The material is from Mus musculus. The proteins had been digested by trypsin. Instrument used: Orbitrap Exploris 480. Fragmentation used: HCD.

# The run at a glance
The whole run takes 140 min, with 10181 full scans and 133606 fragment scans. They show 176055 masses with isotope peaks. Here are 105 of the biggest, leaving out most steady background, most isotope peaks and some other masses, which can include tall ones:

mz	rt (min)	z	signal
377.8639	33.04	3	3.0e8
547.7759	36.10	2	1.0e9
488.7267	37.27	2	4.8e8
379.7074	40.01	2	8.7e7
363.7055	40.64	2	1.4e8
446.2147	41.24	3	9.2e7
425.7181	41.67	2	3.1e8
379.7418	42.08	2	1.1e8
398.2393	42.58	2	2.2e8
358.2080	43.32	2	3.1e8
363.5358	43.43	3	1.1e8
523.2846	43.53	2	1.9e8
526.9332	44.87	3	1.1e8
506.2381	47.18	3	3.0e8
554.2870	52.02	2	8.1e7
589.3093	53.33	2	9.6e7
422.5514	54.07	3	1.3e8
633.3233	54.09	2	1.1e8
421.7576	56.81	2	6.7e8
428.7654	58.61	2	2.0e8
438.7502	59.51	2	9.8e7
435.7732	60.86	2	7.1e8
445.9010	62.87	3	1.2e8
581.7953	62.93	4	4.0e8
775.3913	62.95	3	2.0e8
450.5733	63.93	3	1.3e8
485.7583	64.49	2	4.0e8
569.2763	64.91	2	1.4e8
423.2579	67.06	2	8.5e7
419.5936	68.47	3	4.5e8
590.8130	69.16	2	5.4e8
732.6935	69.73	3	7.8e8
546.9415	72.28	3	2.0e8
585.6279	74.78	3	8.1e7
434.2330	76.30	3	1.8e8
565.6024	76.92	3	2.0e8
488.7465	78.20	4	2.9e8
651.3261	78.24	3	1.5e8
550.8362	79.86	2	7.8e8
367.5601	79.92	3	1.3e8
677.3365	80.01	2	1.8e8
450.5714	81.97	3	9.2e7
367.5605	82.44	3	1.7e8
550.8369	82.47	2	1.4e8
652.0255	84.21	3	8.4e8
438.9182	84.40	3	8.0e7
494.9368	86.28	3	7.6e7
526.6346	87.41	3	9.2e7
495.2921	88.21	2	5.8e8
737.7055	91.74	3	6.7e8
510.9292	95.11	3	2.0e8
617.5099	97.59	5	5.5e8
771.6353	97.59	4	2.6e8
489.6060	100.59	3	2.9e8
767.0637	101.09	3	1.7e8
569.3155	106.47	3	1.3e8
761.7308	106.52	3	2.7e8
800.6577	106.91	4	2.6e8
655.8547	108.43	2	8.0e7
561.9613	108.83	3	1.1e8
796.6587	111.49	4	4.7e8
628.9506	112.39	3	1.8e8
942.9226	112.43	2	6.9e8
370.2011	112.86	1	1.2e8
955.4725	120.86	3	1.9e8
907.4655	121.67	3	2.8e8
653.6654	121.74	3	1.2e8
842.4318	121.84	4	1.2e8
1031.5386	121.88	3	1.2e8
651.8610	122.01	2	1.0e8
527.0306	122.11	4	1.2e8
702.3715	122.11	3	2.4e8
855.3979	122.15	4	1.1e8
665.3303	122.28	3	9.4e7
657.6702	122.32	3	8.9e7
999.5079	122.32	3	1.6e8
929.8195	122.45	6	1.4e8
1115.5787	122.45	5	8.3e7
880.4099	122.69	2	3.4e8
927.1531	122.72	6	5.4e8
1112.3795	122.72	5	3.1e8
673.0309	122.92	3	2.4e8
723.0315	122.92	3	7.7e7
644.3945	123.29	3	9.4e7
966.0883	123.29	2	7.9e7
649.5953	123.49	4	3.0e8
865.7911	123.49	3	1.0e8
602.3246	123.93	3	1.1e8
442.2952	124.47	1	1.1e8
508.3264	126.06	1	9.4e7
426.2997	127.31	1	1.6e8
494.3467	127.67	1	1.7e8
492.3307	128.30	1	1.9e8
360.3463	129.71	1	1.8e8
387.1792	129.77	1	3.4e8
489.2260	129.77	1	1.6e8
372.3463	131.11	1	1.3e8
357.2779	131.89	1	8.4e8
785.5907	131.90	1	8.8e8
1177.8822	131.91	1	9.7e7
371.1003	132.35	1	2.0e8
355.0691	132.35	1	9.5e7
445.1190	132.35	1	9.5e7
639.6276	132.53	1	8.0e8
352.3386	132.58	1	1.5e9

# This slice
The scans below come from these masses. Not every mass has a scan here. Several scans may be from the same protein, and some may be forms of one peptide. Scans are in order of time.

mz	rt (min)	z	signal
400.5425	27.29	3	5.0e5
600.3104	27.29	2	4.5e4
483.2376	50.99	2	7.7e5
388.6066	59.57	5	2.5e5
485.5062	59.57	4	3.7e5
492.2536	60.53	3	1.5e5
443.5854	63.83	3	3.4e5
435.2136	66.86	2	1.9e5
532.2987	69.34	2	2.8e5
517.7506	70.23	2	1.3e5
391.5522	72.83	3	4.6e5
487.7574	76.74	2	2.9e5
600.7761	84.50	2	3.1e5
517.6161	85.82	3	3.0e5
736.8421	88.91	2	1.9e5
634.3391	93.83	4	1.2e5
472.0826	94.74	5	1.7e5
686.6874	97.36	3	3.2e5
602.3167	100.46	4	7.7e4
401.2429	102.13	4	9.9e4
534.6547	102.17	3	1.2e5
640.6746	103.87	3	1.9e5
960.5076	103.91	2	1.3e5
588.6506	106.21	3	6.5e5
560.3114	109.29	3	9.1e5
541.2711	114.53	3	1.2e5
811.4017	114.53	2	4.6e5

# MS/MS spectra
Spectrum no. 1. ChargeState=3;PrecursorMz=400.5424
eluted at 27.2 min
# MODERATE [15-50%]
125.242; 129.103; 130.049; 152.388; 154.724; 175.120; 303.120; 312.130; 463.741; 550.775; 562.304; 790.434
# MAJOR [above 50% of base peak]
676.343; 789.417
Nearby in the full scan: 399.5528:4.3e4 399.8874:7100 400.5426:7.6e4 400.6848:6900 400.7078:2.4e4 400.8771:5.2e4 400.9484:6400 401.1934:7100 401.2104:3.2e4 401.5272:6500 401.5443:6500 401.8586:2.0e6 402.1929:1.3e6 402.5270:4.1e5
Peptide: VSSHLNSNSVR [high]
Protein: Toll-like receptor 9 (Tlr9, Q9EQU3)
Assigned peaks: 175.120 = y1, 312.130 = int. SSH, 463.741 = y8^2, 550.775 = y10^2, 562.304 = y5, 676.343 = y6, 789.417 = y7

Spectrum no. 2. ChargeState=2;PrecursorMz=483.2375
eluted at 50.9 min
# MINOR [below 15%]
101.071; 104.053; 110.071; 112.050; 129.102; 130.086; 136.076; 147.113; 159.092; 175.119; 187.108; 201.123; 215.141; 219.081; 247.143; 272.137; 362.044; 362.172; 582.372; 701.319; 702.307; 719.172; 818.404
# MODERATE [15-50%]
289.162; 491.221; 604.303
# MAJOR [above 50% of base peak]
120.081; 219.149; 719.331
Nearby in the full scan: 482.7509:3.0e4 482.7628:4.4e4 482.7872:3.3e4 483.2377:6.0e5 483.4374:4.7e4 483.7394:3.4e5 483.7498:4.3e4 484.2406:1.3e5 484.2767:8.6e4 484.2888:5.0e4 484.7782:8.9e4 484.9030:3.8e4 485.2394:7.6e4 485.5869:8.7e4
Peptide: FVDLSDNR [high]
Protein: Toll-like receptor 9 (Tlr9, Q9EQU3)
Assigned peaks: 120.081 = imm(F), 175.119 = y1, 201.123 = int. LS, 219.149 = a2, 247.143 = b2, 272.137 = y2-17, 289.162 = y2, 362.172 = b3, 491.221 = y4, 604.303 = y5, 701.319 = y6-18, 702.307 = y6-17, 719.331 = y6, 818.404 = y7

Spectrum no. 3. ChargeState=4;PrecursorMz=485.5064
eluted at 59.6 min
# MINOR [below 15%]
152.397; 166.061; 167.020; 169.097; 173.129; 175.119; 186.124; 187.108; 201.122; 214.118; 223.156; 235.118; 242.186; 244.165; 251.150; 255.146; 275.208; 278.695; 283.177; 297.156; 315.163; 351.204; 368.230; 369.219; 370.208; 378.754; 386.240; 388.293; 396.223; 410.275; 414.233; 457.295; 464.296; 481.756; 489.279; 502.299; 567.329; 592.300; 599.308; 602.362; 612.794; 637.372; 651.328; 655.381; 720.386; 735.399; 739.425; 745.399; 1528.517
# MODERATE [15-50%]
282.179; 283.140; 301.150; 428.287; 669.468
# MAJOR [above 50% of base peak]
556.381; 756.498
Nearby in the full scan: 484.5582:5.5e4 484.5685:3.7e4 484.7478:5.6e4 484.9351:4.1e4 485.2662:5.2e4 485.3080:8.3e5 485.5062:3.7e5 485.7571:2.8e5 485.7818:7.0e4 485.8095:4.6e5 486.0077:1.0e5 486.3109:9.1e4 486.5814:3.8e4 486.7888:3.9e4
Peptide: IHHLHNSDFVHLSNLR [fairly high]
Protein: Toll-like receptor 9 (Tlr9, Q9EQU3)
Assigned peaks: 175.119 = y1, 223.156 = a2, 251.150 = b2, 370.208 = y6^2, 489.279 = y4, 602.362 = y5, 651.328 = y11^2, 739.425 = y6

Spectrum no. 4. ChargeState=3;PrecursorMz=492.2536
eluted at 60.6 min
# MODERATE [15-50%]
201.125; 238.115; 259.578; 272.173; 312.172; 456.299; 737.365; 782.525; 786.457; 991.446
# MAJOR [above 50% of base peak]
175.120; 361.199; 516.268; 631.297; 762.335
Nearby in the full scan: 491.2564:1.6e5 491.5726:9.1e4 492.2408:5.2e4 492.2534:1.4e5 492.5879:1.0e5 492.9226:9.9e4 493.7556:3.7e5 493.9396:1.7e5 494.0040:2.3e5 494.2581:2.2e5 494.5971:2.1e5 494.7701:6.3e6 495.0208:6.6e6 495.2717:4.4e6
Peptide: LKELGATMDGFHR [high]
Protein: WASH complex subunit 5 (Washc5, Q8C2E7)
Assigned peaks: 175.120 = y1, 516.268 = y4, 631.297 = y5, 762.335 = y6, 991.446 = y9

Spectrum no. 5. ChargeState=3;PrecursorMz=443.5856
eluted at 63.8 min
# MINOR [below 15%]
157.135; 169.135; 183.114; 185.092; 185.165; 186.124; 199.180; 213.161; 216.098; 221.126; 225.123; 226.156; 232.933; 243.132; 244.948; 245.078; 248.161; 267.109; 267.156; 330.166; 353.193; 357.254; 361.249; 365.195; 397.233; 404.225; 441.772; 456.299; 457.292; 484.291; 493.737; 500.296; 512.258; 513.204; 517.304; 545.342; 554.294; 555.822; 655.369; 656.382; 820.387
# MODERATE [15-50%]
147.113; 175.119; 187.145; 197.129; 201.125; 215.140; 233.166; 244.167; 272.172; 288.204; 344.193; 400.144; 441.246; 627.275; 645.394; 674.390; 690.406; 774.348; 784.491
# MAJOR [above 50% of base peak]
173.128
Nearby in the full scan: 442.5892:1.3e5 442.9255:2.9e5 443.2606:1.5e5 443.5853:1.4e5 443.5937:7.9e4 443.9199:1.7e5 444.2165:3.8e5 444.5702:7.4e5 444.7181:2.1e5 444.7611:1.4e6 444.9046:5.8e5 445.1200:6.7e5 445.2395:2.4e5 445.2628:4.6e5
Peptide: SLETNGEIKLPK [high]
Protein: E3 ubiquitin-protein ligase RNF213 (Rnf213, E9Q555)
Assigned peaks: 147.113 = y1, 173.128 = a2, 183.114 = b2-18, 201.125 = b2, 226.156 = y2-18, 244.167 = y2, 330.166 = b3, 357.254 = y3, 500.296 = y9^2, 784.491 = y7

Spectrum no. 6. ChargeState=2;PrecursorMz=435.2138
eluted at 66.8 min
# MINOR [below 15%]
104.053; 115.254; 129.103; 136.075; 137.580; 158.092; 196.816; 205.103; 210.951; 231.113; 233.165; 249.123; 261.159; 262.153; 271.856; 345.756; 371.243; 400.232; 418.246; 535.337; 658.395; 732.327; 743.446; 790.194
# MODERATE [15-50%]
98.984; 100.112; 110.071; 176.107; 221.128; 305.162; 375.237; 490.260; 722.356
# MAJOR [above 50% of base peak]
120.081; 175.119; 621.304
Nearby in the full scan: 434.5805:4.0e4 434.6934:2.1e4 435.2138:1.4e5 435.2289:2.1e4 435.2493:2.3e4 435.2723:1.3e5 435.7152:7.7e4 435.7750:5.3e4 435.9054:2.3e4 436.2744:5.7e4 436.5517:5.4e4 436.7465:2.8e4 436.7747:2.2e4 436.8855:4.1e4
Peptide: FTMDLSR [high]
Protein: Toll-like receptor 9 (Tlr9, Q9EQU3)
Assigned peaks: 104.053 = imm(M), 120.081 = imm(F), 158.092 = y1-17, 175.119 = y1, 221.128 = a2, 231.113 = b2-18, 249.123 = b2, 262.153 = y2, 375.237 = y3, 490.260 = y4, 621.304 = y5, 722.356 = y6

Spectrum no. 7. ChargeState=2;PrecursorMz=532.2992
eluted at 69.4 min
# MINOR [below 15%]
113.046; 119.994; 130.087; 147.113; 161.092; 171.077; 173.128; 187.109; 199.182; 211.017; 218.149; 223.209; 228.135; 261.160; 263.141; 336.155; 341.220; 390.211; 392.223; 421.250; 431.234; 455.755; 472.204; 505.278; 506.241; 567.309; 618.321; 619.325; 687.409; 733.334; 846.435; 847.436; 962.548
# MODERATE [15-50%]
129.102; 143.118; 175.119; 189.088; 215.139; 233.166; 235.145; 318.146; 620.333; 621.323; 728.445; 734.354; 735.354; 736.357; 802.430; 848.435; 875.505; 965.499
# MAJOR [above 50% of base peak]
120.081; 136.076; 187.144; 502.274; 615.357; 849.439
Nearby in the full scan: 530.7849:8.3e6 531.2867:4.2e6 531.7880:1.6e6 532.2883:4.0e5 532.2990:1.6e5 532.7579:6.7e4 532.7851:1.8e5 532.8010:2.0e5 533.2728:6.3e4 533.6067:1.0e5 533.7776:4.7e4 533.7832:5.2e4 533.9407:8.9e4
Peptide: TSFLLAQQR [high]
Protein: Toll-like receptor 9 (Tlr9, Q9EQU3)
Assigned peaks: 120.081 = imm(F), 161.092 = a2, 171.077 = b2-18, 175.119 = y1, 189.088 = b2, 318.146 = b3-18, 336.155 = b3, 431.234 = y3, 502.274 = y4, 615.357 = y5, 728.445 = y6, 875.505 = y7, 962.548 = y8

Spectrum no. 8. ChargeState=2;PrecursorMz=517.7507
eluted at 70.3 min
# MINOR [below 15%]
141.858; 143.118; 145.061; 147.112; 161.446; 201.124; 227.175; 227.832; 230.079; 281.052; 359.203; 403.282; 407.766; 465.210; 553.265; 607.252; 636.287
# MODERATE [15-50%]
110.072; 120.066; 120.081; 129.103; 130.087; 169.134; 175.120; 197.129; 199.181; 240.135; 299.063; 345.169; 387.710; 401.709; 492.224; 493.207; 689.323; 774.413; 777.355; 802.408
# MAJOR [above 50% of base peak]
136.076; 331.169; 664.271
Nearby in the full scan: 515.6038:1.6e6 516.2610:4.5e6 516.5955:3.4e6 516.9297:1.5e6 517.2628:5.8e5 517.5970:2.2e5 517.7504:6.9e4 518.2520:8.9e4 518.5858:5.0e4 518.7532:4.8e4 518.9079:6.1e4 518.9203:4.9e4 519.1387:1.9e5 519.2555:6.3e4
Peptide: GSLLGDMEGR [high]
Protein: E3 ubiquitin-protein ligase RNF213 (Rnf213, E9Q555)
Assigned peaks: 145.061 = b2, 175.120 = y1, 240.135 = b3-18, 492.224 = y4, 607.252 = y5, 664.271 = y6, 777.355 = y7

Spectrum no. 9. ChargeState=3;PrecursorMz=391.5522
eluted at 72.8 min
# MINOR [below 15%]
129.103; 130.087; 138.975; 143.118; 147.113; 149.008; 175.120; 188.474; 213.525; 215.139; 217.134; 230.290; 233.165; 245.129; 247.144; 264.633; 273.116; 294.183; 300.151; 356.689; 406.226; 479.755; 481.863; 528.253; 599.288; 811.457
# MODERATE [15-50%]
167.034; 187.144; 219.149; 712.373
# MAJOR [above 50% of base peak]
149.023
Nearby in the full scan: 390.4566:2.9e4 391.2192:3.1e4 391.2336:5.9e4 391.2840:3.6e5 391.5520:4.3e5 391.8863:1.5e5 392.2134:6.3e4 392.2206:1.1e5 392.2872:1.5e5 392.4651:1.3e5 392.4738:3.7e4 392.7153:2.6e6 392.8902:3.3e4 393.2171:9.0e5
Peptide: TLFVLAHTDR [high]
Protein: Toll-like receptor 9 (Tlr9, Q9EQU3)
Assigned peaks: 175.120 = y1, 187.144 = a2, 215.139 = b2, 264.633 = y4^2, 273.116 = y2-17, 300.151 = y5^2, 356.689 = y6^2, 406.226 = y7^2, 479.755 = y8^2, 528.253 = y4, 599.288 = y5, 712.373 = y6, 811.457 = y7

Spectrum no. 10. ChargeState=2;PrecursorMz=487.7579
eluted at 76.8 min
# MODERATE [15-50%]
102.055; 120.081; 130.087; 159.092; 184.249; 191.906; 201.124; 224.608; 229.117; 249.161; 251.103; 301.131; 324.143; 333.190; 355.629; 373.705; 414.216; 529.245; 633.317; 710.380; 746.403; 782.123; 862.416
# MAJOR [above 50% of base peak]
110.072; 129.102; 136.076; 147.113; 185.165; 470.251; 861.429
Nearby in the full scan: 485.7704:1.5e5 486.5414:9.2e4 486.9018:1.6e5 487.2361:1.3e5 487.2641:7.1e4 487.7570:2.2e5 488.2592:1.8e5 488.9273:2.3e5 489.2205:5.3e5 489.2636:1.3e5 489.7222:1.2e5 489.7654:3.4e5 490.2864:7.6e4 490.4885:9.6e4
Peptide: LDLYHWK [high]
Protein: Toll-like receptor 9 (Tlr9, Q9EQU3)
Assigned peaks: 110.072 = imm(H), 129.102 = y1-18, 130.087 = y1-17, 136.076 = imm(Y), 147.113 = y1, 159.092 = imm(W), 201.124 = a2, 229.117 = b2, 301.131 = int. YH, 333.190 = y2, 373.705 = y5^2, 414.216 = int. LYH, 470.251 = y3, 529.245 = int. DLYH, 633.317 = y4, 746.403 = y5, 861.429 = y6

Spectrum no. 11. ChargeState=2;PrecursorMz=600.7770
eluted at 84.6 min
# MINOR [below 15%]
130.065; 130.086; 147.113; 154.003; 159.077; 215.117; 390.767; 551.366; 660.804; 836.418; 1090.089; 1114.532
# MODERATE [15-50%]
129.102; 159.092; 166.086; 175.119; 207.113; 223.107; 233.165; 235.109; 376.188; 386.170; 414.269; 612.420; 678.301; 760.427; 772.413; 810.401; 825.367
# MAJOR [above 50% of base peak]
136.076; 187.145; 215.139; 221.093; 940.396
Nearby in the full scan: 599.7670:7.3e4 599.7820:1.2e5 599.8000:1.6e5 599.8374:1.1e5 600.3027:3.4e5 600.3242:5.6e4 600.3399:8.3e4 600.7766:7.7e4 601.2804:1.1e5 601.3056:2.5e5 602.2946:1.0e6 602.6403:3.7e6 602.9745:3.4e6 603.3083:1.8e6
Peptide: FLDFSGNGMGR [fairly high]
Protein: Toll-like receptor 9 (Tlr9, Q9EQU3)
Assigned peaks: 175.119 = y1, 215.117 = y2-17, 233.165 = a2, 376.188 = b3, 678.301 = y7, 825.367 = y8, 940.396 = y9

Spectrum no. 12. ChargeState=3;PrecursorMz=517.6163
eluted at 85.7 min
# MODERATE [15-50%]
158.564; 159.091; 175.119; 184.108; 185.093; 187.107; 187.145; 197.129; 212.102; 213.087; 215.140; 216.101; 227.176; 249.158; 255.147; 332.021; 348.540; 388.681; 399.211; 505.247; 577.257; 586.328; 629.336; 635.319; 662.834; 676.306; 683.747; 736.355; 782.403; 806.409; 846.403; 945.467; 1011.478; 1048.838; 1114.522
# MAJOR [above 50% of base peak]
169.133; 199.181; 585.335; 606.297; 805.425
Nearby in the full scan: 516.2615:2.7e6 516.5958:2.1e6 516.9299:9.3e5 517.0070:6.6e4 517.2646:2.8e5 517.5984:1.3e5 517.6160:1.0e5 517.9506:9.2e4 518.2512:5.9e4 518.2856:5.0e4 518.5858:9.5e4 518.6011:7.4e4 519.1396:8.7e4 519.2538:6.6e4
Peptide: LLLPDGHGYPEALR [fairly high]
Protein: E3 ubiquitin-protein ligase RNF213 (Rnf213, E9Q555)
Assigned peaks: 175.119 = y1, 199.181 = a2, 227.176 = b2, 585.335 = y5, 606.297 = y11^2, 662.834 = y12^2, 805.425 = y7, 1114.522 = y10

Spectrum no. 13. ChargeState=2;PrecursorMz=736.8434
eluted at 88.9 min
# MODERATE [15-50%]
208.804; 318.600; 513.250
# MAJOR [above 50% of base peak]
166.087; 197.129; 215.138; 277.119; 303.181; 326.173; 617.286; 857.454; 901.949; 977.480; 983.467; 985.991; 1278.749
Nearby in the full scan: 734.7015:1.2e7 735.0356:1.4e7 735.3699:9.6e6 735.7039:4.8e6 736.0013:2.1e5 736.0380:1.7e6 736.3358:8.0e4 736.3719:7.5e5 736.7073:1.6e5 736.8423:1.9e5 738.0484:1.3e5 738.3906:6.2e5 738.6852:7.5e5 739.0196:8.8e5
Peptide: unassigned

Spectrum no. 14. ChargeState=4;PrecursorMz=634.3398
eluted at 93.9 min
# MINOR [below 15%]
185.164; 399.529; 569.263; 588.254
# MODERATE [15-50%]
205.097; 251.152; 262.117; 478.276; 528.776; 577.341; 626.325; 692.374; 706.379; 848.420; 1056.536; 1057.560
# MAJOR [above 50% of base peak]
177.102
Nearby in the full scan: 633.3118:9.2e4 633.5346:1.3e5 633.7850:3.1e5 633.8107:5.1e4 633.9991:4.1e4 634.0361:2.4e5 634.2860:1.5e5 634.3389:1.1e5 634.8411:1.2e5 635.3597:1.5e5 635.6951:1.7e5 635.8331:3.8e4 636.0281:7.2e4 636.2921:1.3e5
Peptide: HLVQVDFGNIEIIHSQDLSNKK [fairly high]
Protein: E3 ubiquitin-protein ligase RNF213 (Rnf213, E9Q555)
Assigned peaks: 177.102 = int. FG-28, 205.097 = int. FG, 251.152 = b2, 478.276 = b4, 528.776 = y9^2, 577.341 = b5, 692.374 = b6, 706.379 = y12^2, 1056.536 = y9

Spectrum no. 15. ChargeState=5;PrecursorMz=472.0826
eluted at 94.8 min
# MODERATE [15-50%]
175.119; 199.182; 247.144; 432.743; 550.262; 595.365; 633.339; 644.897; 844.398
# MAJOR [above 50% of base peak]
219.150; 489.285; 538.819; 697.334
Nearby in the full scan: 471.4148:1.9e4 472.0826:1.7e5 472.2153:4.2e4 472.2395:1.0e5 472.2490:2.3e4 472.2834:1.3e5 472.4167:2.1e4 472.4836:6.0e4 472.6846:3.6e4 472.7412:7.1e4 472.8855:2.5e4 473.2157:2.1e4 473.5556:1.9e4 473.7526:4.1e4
Peptide: LLEDRKDVVVLVILRPDAHR [fairly high]
Protein: Toll-like receptor 9 (Tlr9, Q9EQU3)
Assigned peaks: 175.119 = y1, 199.182 = a2, 432.743 = y7^2, 489.285 = y8^2, 538.819 = y9^2, 595.365 = y10^2, 644.897 = y11^2

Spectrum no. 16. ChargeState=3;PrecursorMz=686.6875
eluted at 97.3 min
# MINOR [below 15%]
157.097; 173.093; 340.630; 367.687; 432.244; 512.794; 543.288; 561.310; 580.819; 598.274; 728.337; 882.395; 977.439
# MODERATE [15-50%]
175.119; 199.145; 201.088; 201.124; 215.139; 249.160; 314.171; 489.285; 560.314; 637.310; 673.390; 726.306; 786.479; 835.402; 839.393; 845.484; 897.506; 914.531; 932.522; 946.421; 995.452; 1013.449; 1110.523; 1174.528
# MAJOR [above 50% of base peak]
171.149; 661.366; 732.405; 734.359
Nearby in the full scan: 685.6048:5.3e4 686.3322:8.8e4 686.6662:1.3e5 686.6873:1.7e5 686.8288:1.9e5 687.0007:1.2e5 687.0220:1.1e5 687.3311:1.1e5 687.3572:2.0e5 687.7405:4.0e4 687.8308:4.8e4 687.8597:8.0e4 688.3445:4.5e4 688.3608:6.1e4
Peptide: ESHGSVELSSLSLATAINSR [high]
Protein: E3 ubiquitin-protein ligase RNF213 (Rnf213, E9Q555)
Assigned peaks: 175.119 = y1, 489.285 = y4, 543.288 = y5-17, 560.314 = y5, 598.274 = b12-18^2, 661.366 = y6, 726.306 = b7, 732.405 = y7, 839.393 = b8, 845.484 = y8, 932.522 = y9, 995.452 = b10-18, 1013.449 = b10

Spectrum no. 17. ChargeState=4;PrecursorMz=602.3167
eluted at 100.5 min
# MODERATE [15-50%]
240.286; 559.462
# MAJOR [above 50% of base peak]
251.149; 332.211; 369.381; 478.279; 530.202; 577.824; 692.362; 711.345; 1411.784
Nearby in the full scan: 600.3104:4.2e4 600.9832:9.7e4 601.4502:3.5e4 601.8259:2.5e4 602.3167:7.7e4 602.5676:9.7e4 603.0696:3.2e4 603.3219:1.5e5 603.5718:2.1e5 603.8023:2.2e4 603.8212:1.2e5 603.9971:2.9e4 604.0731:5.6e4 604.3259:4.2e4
Peptide: HLVQVDFGNIEIIHSQDLSNK [very low]
Protein: E3 ubiquitin-protein ligase RNF213 (Rnf213, E9Q555), if the peptide is right
Assigned peaks: 251.149 = b2, 332.211 = b3-18, 478.279 = b4, 692.362 = b6

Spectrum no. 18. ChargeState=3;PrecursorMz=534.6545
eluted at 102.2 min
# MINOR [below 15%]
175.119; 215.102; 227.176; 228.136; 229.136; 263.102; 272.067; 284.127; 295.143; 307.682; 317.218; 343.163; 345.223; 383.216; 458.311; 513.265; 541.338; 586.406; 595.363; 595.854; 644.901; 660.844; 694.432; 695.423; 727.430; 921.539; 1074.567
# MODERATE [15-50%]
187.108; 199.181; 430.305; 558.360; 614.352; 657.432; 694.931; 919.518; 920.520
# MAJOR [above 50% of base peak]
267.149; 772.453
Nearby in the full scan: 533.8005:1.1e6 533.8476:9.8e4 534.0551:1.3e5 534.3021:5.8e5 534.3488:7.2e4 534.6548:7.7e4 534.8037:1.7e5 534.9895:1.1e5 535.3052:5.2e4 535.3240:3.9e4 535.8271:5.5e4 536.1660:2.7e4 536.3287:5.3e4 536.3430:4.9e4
Relative to scan 15, the neutral mass is about 754.43 Da lighter. The peaks in common include scan 15's y1, y10^2 and y11^2.
Peptide: DVVVLVILRPDAHR [fairly high]
Protein: Toll-like receptor 9 (Tlr9, Q9EQU3)
Assigned peaks: 175.119 = y1, 187.108 = a2, 215.102 = b2, 383.216 = y3, 595.363 = y10^2, 644.901 = y11^2, 694.432 = y12^2, 694.931 = y12^2 isotope

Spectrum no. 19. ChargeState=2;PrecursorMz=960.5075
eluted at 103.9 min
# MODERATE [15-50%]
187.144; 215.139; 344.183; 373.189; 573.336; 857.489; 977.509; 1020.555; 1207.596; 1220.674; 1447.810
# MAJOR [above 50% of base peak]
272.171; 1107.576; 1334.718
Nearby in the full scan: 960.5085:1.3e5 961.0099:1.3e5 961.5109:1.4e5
Peptide: TLEELNLSYNGITTVPR [high]
Protein: Toll-like receptor 9 (Tlr9, Q9EQU3)
Assigned peaks: 187.144 = a2, 215.139 = b2, 272.171 = y2, 344.183 = b3, 573.336 = y5, 857.489 = y8, 1020.555 = y9, 1107.576 = y10, 1220.674 = y11, 1334.718 = y12, 1447.810 = y13

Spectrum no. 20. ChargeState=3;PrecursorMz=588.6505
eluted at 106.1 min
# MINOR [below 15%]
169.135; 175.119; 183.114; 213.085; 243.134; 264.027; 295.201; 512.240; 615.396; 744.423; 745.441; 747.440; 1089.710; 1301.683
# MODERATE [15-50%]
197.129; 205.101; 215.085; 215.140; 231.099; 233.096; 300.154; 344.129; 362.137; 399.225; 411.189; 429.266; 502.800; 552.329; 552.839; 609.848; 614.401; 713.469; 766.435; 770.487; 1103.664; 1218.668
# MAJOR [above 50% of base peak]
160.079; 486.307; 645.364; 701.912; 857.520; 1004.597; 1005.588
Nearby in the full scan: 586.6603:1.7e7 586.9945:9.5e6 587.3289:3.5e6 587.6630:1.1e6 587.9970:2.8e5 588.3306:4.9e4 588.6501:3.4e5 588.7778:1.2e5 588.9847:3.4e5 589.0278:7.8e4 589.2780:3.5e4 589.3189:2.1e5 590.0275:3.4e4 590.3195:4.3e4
Peptide: MTELADVFSGVKPLTR [high]
Protein: WASH complex subunit 5 (Washc5, Q8C2E7)
Assigned peaks: 175.119 = y1, 197.129 = int. LT-18, 205.101 = a2, 215.085 = b2-18, 215.140 = int. LT, 231.099 = int. TE, 233.096 = b2, 243.134 = int. EL, 300.154 = int. LAD, 344.129 = b3-18, 362.137 = b3, 399.225 = int. LADV, 429.266 = y8^2, 486.307 = y4, 502.800 = y9^2, 552.329 = y10^2, 609.848 = y11^2, 614.401 = y5, 645.364 = y12^2, 701.912 = y13^2, 713.469 = y6, 766.435 = y14^2, 770.487 = y7, 857.520 = y8, 1004.597 = y9, 1103.664 = y10, 1218.668 = y11

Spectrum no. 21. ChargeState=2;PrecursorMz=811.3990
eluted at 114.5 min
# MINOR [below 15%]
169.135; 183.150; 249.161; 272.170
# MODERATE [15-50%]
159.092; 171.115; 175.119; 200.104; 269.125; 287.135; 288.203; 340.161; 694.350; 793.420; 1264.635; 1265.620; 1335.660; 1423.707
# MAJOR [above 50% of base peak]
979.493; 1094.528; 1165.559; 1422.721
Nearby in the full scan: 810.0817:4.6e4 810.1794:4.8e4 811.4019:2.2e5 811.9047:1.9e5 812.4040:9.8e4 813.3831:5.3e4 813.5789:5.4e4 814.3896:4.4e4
Peptide: AQSAVADWVYNELR [high]
Protein: Toll-like receptor 9 (Tlr9, Q9EQU3)
Assigned peaks: 159.092 = imm(W), 175.119 = y1, 200.104 = b2, 269.125 = b3-18, 287.135 = b3, 288.203 = y2, 340.161 = b4-18, 694.350 = y5, 793.420 = y6, 979.493 = y7, 1094.528 = y8, 1165.559 = y9, 1264.635 = y10, 1335.660 = y11, 1422.721 = y12

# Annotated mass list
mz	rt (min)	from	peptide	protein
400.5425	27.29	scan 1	VSSHLNSNSVR	Tlr9
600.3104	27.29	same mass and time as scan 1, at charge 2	VSSHLNSNSVR	Tlr9
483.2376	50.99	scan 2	FVDLSDNR	Tlr9
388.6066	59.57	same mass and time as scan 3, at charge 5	IHHLHNSDFVHLSNLR	Tlr9
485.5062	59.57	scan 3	IHHLHNSDFVHLSNLR	Tlr9
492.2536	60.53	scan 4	LKELGATMDGFHR	Washc5
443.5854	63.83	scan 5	SLETNGEIKLPK	Rnf213
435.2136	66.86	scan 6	FTMDLSR	Tlr9
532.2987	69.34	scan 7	TSFLLAQQR	Tlr9
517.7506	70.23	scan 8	GSLLGDMEGR	Rnf213
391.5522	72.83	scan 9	TLFVLAHTDR	Tlr9
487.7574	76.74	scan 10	LDLYHWK	Tlr9
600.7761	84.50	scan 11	FLDFSGNGMGR	Tlr9
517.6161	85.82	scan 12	LLLPDGHGYPEALR	Rnf213
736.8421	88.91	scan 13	unlabelled	-
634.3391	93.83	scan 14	HLVQVDFGNIEIIHSQDLSNKK	Rnf213
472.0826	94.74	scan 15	LLEDRKDVVVLVILRPDAHR	Tlr9
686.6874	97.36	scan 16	ESHGSVELSSLSLATAINSR	Rnf213
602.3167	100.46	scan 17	HLVQVDFGNIEIIHSQDLSNK (only a guess)	Rnf213, if the peptide is right
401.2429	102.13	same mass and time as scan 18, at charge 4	DVVVLVILRPDAHR	Tlr9
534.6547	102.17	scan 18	DVVVLVILRPDAHR	Tlr9
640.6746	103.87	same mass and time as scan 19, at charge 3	TLEELNLSYNGITTVPR	Tlr9
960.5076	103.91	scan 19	TLEELNLSYNGITTVPR	Tlr9
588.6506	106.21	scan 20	MTELADVFSGVKPLTR	Washc5
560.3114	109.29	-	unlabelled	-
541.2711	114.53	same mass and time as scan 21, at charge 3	AQSAVADWVYNELR	Tlr9
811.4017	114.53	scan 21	AQSAVADWVYNELR	Tlr9

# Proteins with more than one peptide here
- Scans 1, 2, 3, 6, 7, 9, 10, 11, 15, 18, 19 and 21: 12 peptides of Toll-like receptor 9 (Tlr9, Q9EQU3). These scans cover residues 75-90, 124-140, 419-426, 476-482, 534-540, 592-613, 879-892, 933-942 and 949-977 of its 1032 residues.
- Scans 4 and 20: 2 peptides of WASH complex subunit 5 (Washc5, Q8C2E7). These scans cover residues 450-465 and 741-753 of its 1159 residues.
- Scans 5, 8, 12, 14 and 16: 5 peptides of E3 ubiquitin-protein ligase RNF213 (Rnf213, E9Q555). These scans cover residues 928-937, 1146-1167, 1487-1506, 1528-1541 and 4785-4796 of its 5148 residues. Scan 17 may belong here too.